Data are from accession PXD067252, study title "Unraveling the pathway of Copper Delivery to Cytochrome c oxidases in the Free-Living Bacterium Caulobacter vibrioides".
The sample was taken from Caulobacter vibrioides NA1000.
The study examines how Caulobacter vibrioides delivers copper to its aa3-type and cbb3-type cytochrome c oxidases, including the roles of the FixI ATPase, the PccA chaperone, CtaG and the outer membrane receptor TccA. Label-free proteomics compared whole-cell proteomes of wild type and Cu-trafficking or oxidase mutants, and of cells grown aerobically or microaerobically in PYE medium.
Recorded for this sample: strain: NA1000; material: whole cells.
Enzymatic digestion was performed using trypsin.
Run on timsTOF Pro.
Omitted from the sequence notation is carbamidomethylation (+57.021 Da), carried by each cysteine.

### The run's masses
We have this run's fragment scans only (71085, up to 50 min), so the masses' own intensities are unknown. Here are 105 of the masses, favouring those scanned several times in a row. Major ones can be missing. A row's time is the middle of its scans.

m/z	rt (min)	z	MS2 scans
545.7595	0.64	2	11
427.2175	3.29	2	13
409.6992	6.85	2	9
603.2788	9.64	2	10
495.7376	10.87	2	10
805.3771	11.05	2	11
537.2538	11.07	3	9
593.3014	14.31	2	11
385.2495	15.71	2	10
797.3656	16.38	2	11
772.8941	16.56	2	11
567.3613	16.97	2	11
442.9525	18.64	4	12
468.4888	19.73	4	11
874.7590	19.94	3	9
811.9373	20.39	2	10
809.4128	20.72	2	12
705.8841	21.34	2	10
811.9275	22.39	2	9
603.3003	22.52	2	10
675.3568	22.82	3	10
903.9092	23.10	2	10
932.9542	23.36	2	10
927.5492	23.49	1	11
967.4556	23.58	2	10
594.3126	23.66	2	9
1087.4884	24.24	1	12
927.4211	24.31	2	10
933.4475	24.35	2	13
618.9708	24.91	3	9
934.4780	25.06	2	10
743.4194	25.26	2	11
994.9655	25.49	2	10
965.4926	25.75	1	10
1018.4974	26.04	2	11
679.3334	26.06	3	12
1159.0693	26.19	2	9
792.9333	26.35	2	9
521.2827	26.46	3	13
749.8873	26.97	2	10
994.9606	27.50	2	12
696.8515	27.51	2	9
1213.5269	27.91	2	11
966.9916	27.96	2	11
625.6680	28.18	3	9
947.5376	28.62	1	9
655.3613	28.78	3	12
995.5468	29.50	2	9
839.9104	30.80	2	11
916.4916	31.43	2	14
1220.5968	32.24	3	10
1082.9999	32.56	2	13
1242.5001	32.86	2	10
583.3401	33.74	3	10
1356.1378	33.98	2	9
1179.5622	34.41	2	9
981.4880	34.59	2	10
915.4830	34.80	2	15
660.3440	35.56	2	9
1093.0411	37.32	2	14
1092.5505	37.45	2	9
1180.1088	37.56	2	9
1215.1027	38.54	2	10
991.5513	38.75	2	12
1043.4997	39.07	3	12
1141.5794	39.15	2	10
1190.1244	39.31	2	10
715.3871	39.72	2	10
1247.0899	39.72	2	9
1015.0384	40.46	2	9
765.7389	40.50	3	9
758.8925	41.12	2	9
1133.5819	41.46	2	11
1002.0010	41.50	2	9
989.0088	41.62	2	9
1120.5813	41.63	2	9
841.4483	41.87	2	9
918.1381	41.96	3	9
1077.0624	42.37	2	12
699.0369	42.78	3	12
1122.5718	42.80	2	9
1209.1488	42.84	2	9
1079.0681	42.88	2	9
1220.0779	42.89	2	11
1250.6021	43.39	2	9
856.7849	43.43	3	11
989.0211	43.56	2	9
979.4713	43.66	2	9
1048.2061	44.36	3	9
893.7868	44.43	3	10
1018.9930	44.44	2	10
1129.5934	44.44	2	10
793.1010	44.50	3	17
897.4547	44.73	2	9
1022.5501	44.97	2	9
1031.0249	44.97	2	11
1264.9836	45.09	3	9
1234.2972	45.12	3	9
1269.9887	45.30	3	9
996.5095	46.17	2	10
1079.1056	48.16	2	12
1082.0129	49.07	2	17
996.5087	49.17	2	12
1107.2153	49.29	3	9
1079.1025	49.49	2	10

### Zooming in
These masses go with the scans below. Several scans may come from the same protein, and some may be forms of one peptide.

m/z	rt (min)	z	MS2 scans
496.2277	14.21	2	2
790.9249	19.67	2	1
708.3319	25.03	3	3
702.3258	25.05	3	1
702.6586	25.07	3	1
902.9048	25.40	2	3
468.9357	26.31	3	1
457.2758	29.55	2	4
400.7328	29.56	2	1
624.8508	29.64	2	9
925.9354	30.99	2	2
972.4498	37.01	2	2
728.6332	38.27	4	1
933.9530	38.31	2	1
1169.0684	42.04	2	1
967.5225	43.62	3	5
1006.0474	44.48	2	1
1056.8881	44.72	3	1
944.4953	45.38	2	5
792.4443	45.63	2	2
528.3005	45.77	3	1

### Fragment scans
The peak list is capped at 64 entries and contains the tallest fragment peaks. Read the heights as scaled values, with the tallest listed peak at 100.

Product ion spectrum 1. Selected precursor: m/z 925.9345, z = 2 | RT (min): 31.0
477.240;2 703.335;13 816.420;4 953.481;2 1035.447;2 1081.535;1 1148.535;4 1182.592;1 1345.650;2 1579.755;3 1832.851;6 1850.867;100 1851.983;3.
Peak assignments:
y(5)+: 477.240
y(7)+: 703.335
y(8)+: 816.420
y(9)+: 953.481
b(9)+: 1035.447
y(10)+: 1081.535
b(10)+: 1148.535
y(11)+: 1182.592
y(12)+: 1345.650
y(14)+: 1579.755
p+: 1850.867
Proposed sequence: GVDFSYTQHLPESSAGR
Match probability: 99%
Source protein: TonB-dependent receptor (CCNA_00615, A0A0H3C5V2)

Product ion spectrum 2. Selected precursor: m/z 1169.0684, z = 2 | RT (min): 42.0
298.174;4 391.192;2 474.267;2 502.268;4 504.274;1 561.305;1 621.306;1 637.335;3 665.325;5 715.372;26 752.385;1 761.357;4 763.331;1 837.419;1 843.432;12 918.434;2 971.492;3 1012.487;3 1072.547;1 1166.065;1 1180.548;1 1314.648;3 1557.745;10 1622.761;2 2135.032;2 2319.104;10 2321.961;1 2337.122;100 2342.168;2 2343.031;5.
Peak assignments:
b(3)-H2O+: 298.174
y(3)+: 391.192
b(4)+: 502.268
y(4)+: 504.274
y(5)+: 561.305
a(5)+: 637.335
b(5)+: 665.325
y(7)+: 715.372
b(6)-H2O+: 761.357
y(8)+: 843.432
y(17)++: 918.434
y(9)+: 971.492
y(10)+: 1072.547
y(13)+: 1314.648
b(14)+: 1622.761
y(19)+: 2135.032
p+: 2337.122
Proposed sequence: TTLWYNPFGGQTQQPGGLTDR
Match probability: 99%
Source protein: TonB-dependent receptor (CCNA_00615, A0A0H3C5V2)

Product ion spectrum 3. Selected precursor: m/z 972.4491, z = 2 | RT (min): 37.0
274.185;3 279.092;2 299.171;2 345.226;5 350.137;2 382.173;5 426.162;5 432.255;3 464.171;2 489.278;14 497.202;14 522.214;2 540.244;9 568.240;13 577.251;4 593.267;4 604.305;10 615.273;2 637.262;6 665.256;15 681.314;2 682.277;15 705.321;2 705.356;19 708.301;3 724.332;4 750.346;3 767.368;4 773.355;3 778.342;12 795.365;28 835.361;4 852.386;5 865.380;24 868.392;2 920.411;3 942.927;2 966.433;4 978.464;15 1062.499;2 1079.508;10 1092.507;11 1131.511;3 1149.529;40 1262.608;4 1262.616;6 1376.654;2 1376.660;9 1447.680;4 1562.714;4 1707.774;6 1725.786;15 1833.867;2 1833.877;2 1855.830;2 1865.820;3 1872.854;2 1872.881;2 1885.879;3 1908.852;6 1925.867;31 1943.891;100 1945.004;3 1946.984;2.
Peak assignments:
y(2)+: 274.185
int(ANL): 299.171
y(3)+: 345.226
int(YDA): 350.137
b(3)+: 382.173
int(FYD): 426.162
y(4)+: 432.255
y(5)+: 489.278
b(4)+: 497.202
a(5)+: 540.244
b(5)+: 568.240
y(6)+: 604.305
b(6)-NH3+: 665.256
b(6)+: 682.277
y(7)+: 705.356
a(7)+: 767.368
y(15)-NH3++: 773.355
b(7)-NH3+: 778.342
b(7)+: 795.365
b(8)-NH3+: 835.361
b(8)+: 852.386
y(8)+: 865.380
b(9)+: 966.433
y(9)+: 978.464
b(10)-NH3+: 1062.499
b(10)+: 1079.508
y(10)+: 1092.507
y(11)-H2O+: 1131.511
y(11)+: 1149.529
y(12)+: 1262.616
y(13)+: 1376.660
y(14)+: 1447.680
y(15)+: 1562.714
y(16)-H2O+: 1707.774
y(16)+: 1725.786
y(17)-NH3+: 1855.830
y(17)+: 1872.854
p+: 1943.891
Proposed sequence: AFYDANLGNLCTDGSAVR
Match probability: 99%
Source protein: TonB-dependent receptor (CCNA_00615, A0A0H3C5V2)

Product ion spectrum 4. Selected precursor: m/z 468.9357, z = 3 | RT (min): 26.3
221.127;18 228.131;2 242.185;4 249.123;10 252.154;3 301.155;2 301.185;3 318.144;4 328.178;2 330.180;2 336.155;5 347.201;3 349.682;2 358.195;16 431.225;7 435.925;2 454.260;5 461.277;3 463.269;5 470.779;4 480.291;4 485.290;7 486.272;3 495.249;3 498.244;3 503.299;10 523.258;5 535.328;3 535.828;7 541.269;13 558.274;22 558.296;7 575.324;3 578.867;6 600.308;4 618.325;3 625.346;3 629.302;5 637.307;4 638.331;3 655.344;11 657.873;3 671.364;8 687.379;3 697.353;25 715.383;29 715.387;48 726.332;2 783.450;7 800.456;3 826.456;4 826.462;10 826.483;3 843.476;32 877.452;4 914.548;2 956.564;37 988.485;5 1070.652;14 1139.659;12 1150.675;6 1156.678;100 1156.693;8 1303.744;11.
Peak assignments:
a(2)+: 221.127
int(IK): 242.185
b(2)+: 249.123
y(4)++: 252.154
y(5)-NH3++: 301.155
b(3)-H2O+: 318.144
b(3)+: 336.155
y(6)-NH3++: 349.682
y(6)++: 358.195
b(4)-H2O+: 431.225
int(FSII): 461.277
y(4)-H2O+: 485.290
y(4)+: 503.299
y(9)++: 535.328
int(PDATR): 541.269
y(5)+: 618.325
y(6)+: 715.383
y(7)-NH3+: 826.456
y(7)+: 843.476
y(8)+: 956.564
y(10)-NH3+: 1139.659
y(10)+: 1156.678
y(11)+: 1303.744
Proposed sequence: TFSIIKPDATRR
Match probability: 99%
Source protein: Nucleoside diphosphate kinase (ndk, B8GW43)

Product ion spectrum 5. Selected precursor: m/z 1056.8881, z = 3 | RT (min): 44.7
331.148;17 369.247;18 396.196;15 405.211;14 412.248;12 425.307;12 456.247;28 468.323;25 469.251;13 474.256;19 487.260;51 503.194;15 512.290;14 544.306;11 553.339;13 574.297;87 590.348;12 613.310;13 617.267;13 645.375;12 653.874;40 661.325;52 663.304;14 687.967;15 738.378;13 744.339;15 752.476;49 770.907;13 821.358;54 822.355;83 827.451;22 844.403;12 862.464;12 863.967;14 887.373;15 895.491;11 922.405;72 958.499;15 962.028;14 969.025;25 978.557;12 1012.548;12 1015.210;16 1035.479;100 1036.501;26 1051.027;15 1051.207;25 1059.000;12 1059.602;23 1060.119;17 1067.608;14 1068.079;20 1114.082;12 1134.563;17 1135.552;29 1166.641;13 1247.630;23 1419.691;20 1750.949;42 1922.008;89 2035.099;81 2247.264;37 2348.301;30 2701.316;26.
Peak assignments:
b(5)+: 468.323
y(4)-H2O+: 469.251
y(4)+: 487.260
y(5)+: 574.297
b(14)-NH3++: 645.375
b(14)++: 653.874
y(6)+: 661.325
b(8)+: 752.476
y(7)+: 821.358
b(19)-NH3++: 895.491
y(8)+: 922.405
b(10)+: 978.557
y(9)+: 1035.479
y(20)-H2O++: 1036.501
p-NH3+++: 1051.207
b(22)++: 1067.608
y(10)+: 1134.563
y(11)+: 1247.630
y(13)+: 1419.691
b(20)+: 1922.008
b(21)+: 2035.099
b(23)+: 2247.264
b(24)+: 2348.301
y(26)+: 2701.316
Proposed sequence: LAVALGARPETVAGLCGLGDLVLTCSSPQSR
Match probability: 90%
Source protein: Glycerol-3-phosphate dehydrogenase [NAD(P)+] (gpsA, P58141)

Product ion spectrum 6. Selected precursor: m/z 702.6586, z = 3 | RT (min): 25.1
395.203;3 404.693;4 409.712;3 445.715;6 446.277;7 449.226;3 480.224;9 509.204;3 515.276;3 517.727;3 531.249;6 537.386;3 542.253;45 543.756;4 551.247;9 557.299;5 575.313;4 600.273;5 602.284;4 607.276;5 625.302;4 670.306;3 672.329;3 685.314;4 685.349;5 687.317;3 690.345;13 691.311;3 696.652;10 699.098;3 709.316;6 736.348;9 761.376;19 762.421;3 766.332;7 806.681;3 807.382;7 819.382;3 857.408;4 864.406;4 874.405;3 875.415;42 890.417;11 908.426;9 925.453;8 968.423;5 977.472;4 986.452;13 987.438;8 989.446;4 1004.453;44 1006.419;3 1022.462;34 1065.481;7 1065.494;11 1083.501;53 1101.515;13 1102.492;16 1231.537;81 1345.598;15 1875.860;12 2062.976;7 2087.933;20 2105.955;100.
Peak assignments:
b(8)-H2O++: 445.715
y(4)+: 446.277
b(4)-NH3+: 531.249
y(10)-H2O++: 542.253
y(5)-H2O+: 557.299
y(5)+: 575.313
b(11)-H2O++: 607.276
y(6)-H2O+: 672.329
y(6)+: 690.345
p-H2O+++: 696.652
b(6)+: 736.348
y(7)+: 761.376
b(14)++: 766.332
b(7)+: 807.382
y(8)-H2O+: 857.408
y(8)+: 875.415
b(8)-H2O+: 890.417
b(8)+: 908.426
y(9)-H2O+: 986.452
b(9)-H2O+: 987.438
y(9)+: 1004.453
y(10)-H2O+: 1083.501
y(10)+: 1101.515
b(10)+: 1102.492
b(11)+: 1231.537
b(12)+: 1345.598
p+: 2105.955
Proposed sequence: YREVMGATN(-nh3)PENADEGTIR
Match probability: 75%
Other contenders: other 25%
Source protein: Nucleoside diphosphate kinase (ndk, B8GW43), if the peptide is right

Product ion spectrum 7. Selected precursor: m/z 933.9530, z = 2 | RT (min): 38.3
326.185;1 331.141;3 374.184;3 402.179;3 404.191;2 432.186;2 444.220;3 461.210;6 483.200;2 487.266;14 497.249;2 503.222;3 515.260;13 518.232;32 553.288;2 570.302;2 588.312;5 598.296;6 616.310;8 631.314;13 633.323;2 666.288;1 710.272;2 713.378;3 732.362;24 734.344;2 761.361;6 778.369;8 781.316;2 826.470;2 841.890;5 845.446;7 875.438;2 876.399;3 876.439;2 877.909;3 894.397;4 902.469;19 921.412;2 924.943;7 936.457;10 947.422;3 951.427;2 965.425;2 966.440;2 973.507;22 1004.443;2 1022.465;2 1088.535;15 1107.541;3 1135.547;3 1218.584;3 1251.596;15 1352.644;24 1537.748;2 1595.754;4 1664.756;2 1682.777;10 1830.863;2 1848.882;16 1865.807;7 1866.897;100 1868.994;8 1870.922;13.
Peak assignments:
int(SGW): 331.141
int(ASGW): 402.179
y(3)+: 404.191
int(SGWT): 432.186
y(4)+: 461.210
a(5)+: 487.266
b(5)-H2O+: 497.249
b(5)+: 515.260
y(5)+: 518.232
a(6)+: 588.312
b(6)-H2O+: 598.296
b(6)+: 616.310
y(6)+: 631.314
y(7)+: 732.362
b(7)-H2O+: 761.361
y(16)++: 841.890
y(8)+: 845.446
b(8)-H2O+: 876.399
b(8)+: 894.397
y(9)+: 902.469
p-H2O++: 924.943
b(9)-H2O+: 947.422
b(9)+: 965.425
y(10)+: 973.507
b(10)-H2O+: 1004.443
b(10)+: 1022.465
y(11)+: 1088.535
a(11)+: 1107.541
b(11)+: 1135.547
b(12)-H2O+: 1218.584
y(12)+: 1251.596
y(13)+: 1352.644
y(15)+: 1595.754
y(16)-H2O+: 1664.756
y(16)+: 1682.777
p+: 1866.897
Proposed sequence: LASGWTYDAGLTIGGNDR
Match probability: 99%
Source protein: TonB-dependent receptor (CCNA_00615, A0A0H3C5V2)

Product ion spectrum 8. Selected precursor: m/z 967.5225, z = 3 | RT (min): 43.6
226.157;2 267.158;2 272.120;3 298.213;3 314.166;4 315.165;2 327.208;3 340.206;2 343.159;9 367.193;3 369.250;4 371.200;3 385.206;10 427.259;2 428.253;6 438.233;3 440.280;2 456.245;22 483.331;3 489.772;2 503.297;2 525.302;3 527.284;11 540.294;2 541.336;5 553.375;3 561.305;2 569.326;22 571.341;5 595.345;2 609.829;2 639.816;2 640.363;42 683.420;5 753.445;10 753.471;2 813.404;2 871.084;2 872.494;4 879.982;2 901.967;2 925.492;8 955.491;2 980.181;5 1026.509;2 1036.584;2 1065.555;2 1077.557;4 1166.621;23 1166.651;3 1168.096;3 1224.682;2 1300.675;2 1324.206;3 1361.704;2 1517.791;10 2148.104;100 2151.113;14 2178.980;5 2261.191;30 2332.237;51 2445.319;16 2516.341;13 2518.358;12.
Peak assignments:
int(IAI): 298.213
int(NDL): 343.159
b(4)-H2O+: 367.193
int(AIAI): 369.250
y(9)-H2O++: 371.200
b(4)+: 385.206
a(5)+: 428.253
b(5)-H2O+: 438.233
b(5)+: 456.245
a(6)+: 541.336
b(6)+: 569.326
b(7)+: 640.363
b(8)+: 753.445
y(10)+: 872.494
y(18)++: 901.967
y(21)-H2O++: 1065.555
y(23)++: 1166.621
y(21)+: 2148.104
y(22)+: 2261.191
y(23)+: 2332.237
y(24)+: 2445.319
y(25)+: 2516.341
Proposed sequence: AIAEAIAIPTFRPYTANDLIGAEAGGAVK
Match probability: 90%
Source protein: Glycerol-3-phosphate dehydrogenase [NAD(P)+] (gpsA, P58141)

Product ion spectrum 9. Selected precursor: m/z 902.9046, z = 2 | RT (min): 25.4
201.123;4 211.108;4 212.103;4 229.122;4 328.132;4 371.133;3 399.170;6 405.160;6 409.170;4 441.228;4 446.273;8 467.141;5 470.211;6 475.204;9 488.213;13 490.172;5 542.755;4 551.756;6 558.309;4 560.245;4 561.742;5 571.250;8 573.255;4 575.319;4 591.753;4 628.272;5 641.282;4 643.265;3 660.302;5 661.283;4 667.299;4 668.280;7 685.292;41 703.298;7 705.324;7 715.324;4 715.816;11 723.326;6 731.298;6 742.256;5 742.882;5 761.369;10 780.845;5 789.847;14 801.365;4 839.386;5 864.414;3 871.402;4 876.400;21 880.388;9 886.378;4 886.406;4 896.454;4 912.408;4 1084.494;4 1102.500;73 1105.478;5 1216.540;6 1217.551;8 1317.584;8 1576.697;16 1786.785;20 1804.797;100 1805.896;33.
Peak assignments:
a(2)+: 201.123
b(2)-H2O+: 211.108
int(NP): 212.103
b(2)+: 229.122
b(4)-H2O+: 399.170
y(4)+: 446.273
b(5)-H2O+: 470.211
b(5)+: 488.213
y(10)-H2O++: 542.755
y(10)++: 551.756
b(6)-H2O+: 571.250
y(5)+: 575.319
b(7)-H2O+: 685.292
b(7)+: 703.298
y(14)++: 723.326
y(7)+: 761.369
y(8)+: 876.400
y(10)-H2O+: 1084.494
y(10)+: 1102.500
y(11)+: 1216.540
y(11)+ isotope: 1217.551
y(12)+: 1317.584
y(15)+: 1576.697
p+: 1804.797
Proposed sequence: EVMGATNPEN(deam)ADEGTIR
Match probability: 99%
Source protein: Nucleoside diphosphate kinase (ndk, B8GW43)

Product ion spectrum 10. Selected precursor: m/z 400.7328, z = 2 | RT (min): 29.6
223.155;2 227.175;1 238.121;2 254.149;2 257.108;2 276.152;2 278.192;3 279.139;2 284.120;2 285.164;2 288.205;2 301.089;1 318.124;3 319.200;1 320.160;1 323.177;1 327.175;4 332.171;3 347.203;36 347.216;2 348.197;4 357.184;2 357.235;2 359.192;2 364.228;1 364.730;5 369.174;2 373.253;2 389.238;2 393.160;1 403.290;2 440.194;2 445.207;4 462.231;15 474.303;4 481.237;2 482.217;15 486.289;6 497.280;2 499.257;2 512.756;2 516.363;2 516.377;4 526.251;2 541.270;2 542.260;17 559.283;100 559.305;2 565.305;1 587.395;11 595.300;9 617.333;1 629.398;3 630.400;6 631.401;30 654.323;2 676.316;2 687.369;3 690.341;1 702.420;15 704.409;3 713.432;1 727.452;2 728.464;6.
Peak assignments:
b(5)-H2O++: 254.149
y(3)+: 347.203
y(4)-NH3+: 445.207
y(4)+: 462.231
y(5)-H2O+: 541.270
y(5)-NH3+: 542.260
y(5)+: 559.283
y(6)+: 687.369
Proposed sequence: IKPDATR
Match probability: 95%
Source protein: Nucleoside diphosphate kinase (ndk, B8GW43)

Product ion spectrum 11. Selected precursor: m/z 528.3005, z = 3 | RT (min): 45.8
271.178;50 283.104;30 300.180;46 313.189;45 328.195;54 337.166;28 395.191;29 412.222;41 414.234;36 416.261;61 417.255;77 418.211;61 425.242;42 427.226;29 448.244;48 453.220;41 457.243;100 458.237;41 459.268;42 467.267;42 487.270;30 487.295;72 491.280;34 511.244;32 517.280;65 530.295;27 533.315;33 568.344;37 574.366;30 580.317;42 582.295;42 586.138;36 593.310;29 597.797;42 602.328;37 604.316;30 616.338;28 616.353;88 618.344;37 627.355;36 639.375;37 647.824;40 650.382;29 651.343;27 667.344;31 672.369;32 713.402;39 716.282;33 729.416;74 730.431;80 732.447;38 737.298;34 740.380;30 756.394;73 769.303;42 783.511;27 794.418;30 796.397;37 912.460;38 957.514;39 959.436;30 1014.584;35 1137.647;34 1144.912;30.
Peak assignments:
y(2)-NH3+: 271.178
y(3)-NH3+: 328.195
y(4)+: 416.261
b(5)+: 457.243
y(5)+: 487.295
y(6)+: 616.338
b(7)-NH3+: 667.344
y(7)+: 729.416
Proposed sequence: NLTGAINAVIEAAGLR
Match probability: 90%
Source protein: Nucleoside diphosphate kinase (ndk, B8GW43)

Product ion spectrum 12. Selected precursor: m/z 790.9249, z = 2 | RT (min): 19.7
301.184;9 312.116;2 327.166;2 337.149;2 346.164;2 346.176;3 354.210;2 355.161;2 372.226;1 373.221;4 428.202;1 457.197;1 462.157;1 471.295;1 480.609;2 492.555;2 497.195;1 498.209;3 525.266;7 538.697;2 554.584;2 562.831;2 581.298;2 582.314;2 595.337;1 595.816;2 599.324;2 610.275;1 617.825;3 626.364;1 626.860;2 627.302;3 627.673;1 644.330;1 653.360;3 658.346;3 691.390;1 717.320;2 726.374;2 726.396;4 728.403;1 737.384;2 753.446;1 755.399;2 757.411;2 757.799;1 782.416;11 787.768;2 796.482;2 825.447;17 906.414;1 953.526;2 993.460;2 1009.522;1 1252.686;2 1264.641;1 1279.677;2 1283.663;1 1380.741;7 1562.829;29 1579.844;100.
Peak assignments: none
Proposed sequence: unassigned
Some peaks fit a peptide that may have been co-isolated: QAEQGLKPGAEVAPGK [z=2] - y(4)+ 372.226, y(5)+ 471.295, b(7)+ 755.399, y(9)+ 825.447, y(14)+ 1380.741

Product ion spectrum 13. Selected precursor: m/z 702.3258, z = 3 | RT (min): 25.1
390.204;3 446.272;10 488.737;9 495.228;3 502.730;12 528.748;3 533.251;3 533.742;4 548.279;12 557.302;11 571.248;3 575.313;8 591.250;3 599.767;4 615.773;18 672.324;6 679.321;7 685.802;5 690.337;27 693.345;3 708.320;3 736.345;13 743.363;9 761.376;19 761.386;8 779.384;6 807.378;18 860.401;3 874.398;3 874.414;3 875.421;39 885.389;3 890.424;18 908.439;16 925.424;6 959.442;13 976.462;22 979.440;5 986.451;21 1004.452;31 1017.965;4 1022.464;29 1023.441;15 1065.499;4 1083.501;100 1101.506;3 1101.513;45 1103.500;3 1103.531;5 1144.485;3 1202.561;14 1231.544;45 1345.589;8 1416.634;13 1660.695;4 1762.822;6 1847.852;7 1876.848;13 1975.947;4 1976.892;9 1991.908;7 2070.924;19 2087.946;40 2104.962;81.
Peak assignments: none
Proposed sequence: no reliable match

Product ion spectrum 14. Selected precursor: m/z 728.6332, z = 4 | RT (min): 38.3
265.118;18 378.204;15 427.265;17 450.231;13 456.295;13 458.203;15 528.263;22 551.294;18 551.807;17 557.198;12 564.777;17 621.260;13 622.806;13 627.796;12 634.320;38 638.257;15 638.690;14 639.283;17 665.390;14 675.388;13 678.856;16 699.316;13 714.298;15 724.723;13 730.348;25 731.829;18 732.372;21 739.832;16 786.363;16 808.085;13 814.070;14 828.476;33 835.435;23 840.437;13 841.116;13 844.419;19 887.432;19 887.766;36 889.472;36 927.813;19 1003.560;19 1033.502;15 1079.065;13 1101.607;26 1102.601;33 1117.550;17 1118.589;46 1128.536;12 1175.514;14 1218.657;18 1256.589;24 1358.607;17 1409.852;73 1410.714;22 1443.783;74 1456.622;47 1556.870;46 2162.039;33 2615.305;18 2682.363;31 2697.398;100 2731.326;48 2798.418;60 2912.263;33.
Peak assignments:
b(3)+: 378.204
y(11)++: 551.294
b(10)++: 564.777
y(6)+: 634.320
y(16)++: 828.476
b(25)+++: 889.472
y(11)+: 1101.607
y(11)+ isotope: 1102.601
b(10)+: 1128.536
b(11)+: 1256.589
y(14)+: 1443.783
y(15)+: 1556.870
y(25)+: 2697.398
y(26)+: 2798.418
Proposed sequence: ITYIQHDGAEQVIDVKPGLTVMEGAVK
Match probability: 90%
Source protein: 2Fe-2S ferredoxin (fdxB, P37098)

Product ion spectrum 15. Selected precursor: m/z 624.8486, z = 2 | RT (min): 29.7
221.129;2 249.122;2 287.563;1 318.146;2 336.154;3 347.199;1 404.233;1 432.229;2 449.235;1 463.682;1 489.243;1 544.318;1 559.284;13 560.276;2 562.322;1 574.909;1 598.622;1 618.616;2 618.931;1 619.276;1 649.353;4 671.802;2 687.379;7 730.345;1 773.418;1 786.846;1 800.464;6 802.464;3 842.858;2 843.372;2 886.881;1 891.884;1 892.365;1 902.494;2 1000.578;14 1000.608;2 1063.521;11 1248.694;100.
Relative to scan 4, the neutral mass is about 156.10 Da lighter. The peaks in common include that scan's b(2)+ and b(3)+. Moved by the same mass: scan 4's y(4)+ to 347.199 (y(3)+ here), y(6)+ to 559.284 (y(5)+ here), y(7)+ to 687.379 (y(6)+ here), y(8)+ to 800.464 (y(7)+ here), y(10)+ to 1000.578 (y(9)+ here).
Peak assignments:
a(2)+: 221.129
b(2)+: 249.122
b(3)-H2O+: 318.146
b(3)+: 336.154
y(3)+: 347.199
b(4)+: 449.235
b(5)-H2O+: 544.318
y(5)+: 559.284
b(5)+: 562.322
y(6)+: 687.379
y(7)+: 800.464
b(8)+: 902.494
y(9)+: 1000.578
p+: 1248.694
Proposed sequence: TFSIIKPDATR
Match probability: 99%
Source protein: Nucleoside diphosphate kinase (ndk, B8GW43)

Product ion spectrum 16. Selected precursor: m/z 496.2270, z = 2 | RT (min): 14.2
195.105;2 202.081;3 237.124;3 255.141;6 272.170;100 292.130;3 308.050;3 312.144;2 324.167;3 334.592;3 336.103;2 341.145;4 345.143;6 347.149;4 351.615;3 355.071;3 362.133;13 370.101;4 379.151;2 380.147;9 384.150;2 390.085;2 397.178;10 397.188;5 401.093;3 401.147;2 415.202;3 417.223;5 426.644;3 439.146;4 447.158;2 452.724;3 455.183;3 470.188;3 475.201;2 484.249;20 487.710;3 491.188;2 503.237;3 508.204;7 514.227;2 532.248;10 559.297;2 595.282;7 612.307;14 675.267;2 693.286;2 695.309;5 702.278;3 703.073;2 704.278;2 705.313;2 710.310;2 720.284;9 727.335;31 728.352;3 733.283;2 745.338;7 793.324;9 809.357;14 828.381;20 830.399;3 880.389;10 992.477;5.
Peak assignments:
a(2)+: 237.124
y(2)-NH3+: 255.141
y(2)+: 272.170
int(DQP): 341.145
b(3)-H2O+: 362.133
b(3)+: 380.147
y(4)+: 484.249
p-NH3++: 487.710
b(4)+: 508.204
y(5)-NH3+: 595.282
y(5)+: 612.307
b(6)-H2O+: 702.278
y(6)-NH3+: 710.310
b(6)+: 720.284
y(6)+: 727.335
y(7)+: 828.381
Proposed sequence: YTDQPDPR
Match probability: 99%
Source protein: TonB-dependent receptor (CCNA_00615, A0A0H3C5V2)

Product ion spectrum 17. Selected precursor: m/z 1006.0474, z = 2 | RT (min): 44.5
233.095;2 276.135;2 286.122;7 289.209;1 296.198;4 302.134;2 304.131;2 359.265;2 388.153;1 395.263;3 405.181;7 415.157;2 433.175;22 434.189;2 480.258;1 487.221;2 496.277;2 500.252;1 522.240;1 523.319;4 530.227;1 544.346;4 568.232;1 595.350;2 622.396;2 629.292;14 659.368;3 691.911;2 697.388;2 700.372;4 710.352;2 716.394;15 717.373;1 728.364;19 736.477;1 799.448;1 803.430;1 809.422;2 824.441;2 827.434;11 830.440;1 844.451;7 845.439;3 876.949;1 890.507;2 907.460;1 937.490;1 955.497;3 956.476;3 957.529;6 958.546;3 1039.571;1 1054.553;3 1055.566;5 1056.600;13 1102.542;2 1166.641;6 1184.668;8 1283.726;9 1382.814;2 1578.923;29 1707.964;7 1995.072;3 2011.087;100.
Peak assignments:
b(2)+: 233.095
a(3)+: 276.135
b(3)-H2O+: 286.122
int(PVV): 296.198
int(TAE): 302.134
b(3)+: 304.131
y(3)+: 359.265
int(PVVV): 395.263
a(4)+: 405.181
b(4)-H2O+: 415.157
b(4)+: 433.175
int(PVVVQ): 523.319
b(5)+: 530.227
y(5)+: 544.346
int(PVVVQV): 622.396
b(6)+: 629.292
y(6)+: 659.368
y(13)++: 691.911
a(7)+: 700.372
b(7)-H2O+: 710.352
y(7)+: 716.394
b(7)+: 728.364
b(8)-H2O+: 809.422
b(8)+: 827.434
y(8)+: 844.451
b(9)-H2O+: 937.490
b(9)+: 955.497
y(9)+: 957.529
y(10)-NH3+: 1039.571
b(10)+: 1054.553
y(10)+: 1056.600
y(11)-H2O+: 1166.641
y(11)+: 1184.668
y(12)+: 1283.726
y(13)+: 1382.814
y(15)+: 1578.923
y(16)+: 1707.964
p+: 2011.087
Proposed sequence: MTAEPVVVQVLQGDNAVLK
Match probability: 99%
Source protein: Nucleoside diphosphate kinase (ndk, B8GW43)

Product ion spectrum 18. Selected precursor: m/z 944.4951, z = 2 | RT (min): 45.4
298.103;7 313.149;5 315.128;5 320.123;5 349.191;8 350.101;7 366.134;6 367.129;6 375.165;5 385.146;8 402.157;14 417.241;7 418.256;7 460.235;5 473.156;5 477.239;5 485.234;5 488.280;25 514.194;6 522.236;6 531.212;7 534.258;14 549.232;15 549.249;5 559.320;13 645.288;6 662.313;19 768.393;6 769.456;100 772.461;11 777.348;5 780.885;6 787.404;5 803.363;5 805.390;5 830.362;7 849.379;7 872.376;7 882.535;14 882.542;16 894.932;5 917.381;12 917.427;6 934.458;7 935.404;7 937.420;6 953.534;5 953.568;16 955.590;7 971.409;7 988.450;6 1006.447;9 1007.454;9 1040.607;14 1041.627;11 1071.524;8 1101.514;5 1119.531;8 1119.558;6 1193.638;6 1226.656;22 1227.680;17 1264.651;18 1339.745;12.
Peak assignments:
b(3)-NH3+: 298.103
b(3)+: 315.128
b(4)+: 402.157
y(3)+: 417.241
y(4)+: 488.280
b(5)-H2O+: 531.212
b(5)+: 549.232
y(5)+: 559.320
b(6)-NH3+: 645.288
b(6)+: 662.313
y(7)+: 769.456
b(7)+: 777.348
b(8)-H2O+: 830.362
y(8)+: 882.542
b(9)+: 935.404
y(9)+: 953.568
b(10)-H2O+: 988.450
b(10)+: 1006.447
b(10)+ isotope: 1007.454
y(10)+: 1040.607
b(11)-H2O+: 1101.514
b(11)+: 1119.531
y(12)+: 1226.656
y(13)+: 1339.745
Proposed sequence: GQESFIDASAIPLAALER
Match probability: 99%
Source protein: TonB-dependent receptor (CCNA_00615, A0A0H3C5V2)

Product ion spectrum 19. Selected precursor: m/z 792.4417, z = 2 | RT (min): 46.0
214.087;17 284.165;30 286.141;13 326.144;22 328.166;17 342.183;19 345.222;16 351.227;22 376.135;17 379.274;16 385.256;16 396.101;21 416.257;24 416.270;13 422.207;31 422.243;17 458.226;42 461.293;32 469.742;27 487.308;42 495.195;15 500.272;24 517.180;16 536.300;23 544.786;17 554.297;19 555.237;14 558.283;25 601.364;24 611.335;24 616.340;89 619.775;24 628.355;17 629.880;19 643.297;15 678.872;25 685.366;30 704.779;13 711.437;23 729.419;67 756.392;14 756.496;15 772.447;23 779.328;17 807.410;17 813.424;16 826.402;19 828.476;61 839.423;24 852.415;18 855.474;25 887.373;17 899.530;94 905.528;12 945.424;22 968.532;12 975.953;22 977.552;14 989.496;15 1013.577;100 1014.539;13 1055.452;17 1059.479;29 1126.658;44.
Compared with scan 11, this peptide measures about 0.99 Da heavier. The peaks in common include that scan's y(4)+, y(6)+ and y(7)+. Moved by the same mass: that scan's b(5)+ to 458.226.
Peak assignments:
y(3)+: 345.222
y(4)+: 416.257
b(5)+: 458.226
y(5)+: 487.308
y(6)+: 616.340
y(7)+: 729.419
b(8)+: 756.392
b(9)+: 855.474
y(9)+: 899.530
b(10)+: 968.532
y(10)+: 1013.577
y(11)+: 1126.658
Proposed sequence: N(deam)LTGAINAVIEAAGLR
Match probability: 95%
Source protein: Nucleoside diphosphate kinase (ndk, B8GW43)

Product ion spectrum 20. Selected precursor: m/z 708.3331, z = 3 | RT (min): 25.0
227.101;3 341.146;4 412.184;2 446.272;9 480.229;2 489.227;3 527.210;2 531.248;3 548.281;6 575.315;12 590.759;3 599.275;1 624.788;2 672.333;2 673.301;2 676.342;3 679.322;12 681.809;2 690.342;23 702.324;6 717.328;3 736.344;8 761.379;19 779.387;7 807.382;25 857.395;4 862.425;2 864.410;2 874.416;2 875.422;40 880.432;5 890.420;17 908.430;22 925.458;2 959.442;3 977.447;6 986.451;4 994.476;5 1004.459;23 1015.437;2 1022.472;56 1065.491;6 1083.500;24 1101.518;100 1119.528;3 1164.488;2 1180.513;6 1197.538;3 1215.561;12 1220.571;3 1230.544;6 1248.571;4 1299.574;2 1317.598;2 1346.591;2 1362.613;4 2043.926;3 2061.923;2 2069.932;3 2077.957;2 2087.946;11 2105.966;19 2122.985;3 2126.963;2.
Compared with scan 9, this peptide measures about 318.18 Da heavier. Recurring here: scan 9's y(4)+, y(5)+ and y(7)+.
Peak assignments:
int(PE): 227.101
int(NPE): 341.146
int(PENA): 412.184
y(4)+: 446.272
int(PENAD): 527.210
b(4)+: 548.281
y(5)+: 575.315
y(11)-H2O++: 599.275
b(11)++: 624.788
y(6)-H2O+: 672.333
b(12)-NH3++: 673.301
b(5)+: 679.322
b(12)++: 681.809
y(6)+: 690.342
p-H2O+++: 702.324
b(13)++: 717.328
b(6)+: 736.344
y(7)+: 761.379
a(7)+: 779.387
b(7)+: 807.382
y(8)+: 875.422
a(8)+: 880.432
b(8)-H2O+: 890.420
b(8)+: 908.430
y(9)-H2O+: 986.451
a(9)+: 994.476
y(9)+: 1004.459
b(9)+: 1022.472
y(10)-H2O+: 1083.500
y(10)+: 1101.518
b(10)+: 1119.528
y(11)+: 1215.561
a(11)+: 1220.571
b(11)+: 1248.571
y(12)-NH3+: 1299.574
b(12)+: 1362.613
p+: 2122.985
Proposed sequence: YREVMGATNPENADEGTIR
Match probability: 99%
Source protein: Nucleoside diphosphate kinase (ndk, B8GW43)

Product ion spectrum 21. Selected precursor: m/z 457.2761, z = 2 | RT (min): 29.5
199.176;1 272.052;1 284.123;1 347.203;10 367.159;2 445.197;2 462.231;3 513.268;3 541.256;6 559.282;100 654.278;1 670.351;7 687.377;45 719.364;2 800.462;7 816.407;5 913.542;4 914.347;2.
Against scan 10, this peptide measures about 113.09 Da heavier. Shared peaks include scan 10's y(3)+, y(4)+, y(5)+ and y(6)+.
Peak assignments:
int(PDA): 284.123
y(3)+: 347.203
y(4)+: 462.231
y(5)+: 559.282
y(6)-NH3+: 670.351
y(6)+: 687.377
y(7)+: 800.462
p+: 913.542
Proposed sequence: IIKPDATR
Match probability: 99%
Source protein: Nucleoside diphosphate kinase (ndk, B8GW43)

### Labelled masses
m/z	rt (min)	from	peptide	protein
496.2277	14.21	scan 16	YTDQPDPR	TonB-dependent receptor (A0A0H3C5V2)
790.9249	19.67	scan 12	unknown	-
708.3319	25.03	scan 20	YREVMGATNPENADEGTIR	ndk
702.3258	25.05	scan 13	unknown	-
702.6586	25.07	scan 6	YREVMGATN(-nh3)PENADEGTIR (uncertain)	ndk, if the peptide is right
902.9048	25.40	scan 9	EVMGATNPEN(deam)ADEGTIR	ndk
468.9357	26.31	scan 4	TFSIIKPDATRR	ndk
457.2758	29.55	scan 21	IIKPDATR	ndk
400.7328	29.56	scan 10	IKPDATR	ndk
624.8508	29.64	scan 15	TFSIIKPDATR	ndk
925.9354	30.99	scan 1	GVDFSYTQHLPESSAGR	TonB-dependent receptor (A0A0H3C5V2)
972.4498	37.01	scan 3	AFYDANLGNLCTDGSAVR	TonB-dependent receptor (A0A0H3C5V2)
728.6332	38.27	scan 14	ITYIQHDGAEQVIDVKPGLTVMEGAVK	fdxB
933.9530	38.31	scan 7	LASGWTYDAGLTIGGNDR	TonB-dependent receptor (A0A0H3C5V2)
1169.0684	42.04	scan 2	TTLWYNPFGGQTQQPGGLTDR	TonB-dependent receptor (A0A0H3C5V2)
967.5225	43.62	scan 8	AIAEAIAIPTFRPYTANDLIGAEAGGAVK	gpsA
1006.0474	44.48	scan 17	MTAEPVVVQVLQGDNAVLK	ndk
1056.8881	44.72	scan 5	LAVALGARPETVAGLCGLGDLVLTCSSPQSR	gpsA
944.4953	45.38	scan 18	GQESFIDASAIPLAALER	TonB-dependent receptor (A0A0H3C5V2)
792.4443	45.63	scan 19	N(deam)LTGAINAVIEAAGLR	ndk
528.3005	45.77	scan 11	NLTGAINAVIEAAGLR	ndk

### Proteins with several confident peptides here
- Scans 1, 2, 3, 7, 16 and 18: 6 peptides of TonB-dependent receptor (CCNA_00615, A0A0H3C5V2). These scans cover residues 179-196, 448-465, 478-495, 519-539, 812-828 and 888-895 of its 972 residues.
- Scans 4, 9, 10, 11, 15, 17, 19, 20 and 21: 8 peptides of Nucleoside diphosphate kinase (ndk, B8GW43). These scans cover residues 5-32 and 66-103 of its 139 residues. Scan 6 may belong here too.
- Scans 5 and 8: 2 peptides of Glycerol-3-phosphate dehydrogenase [NAD(P)+] (gpsA, P58141). These scans cover residues 162-190 and 224-254 of its 331 residues.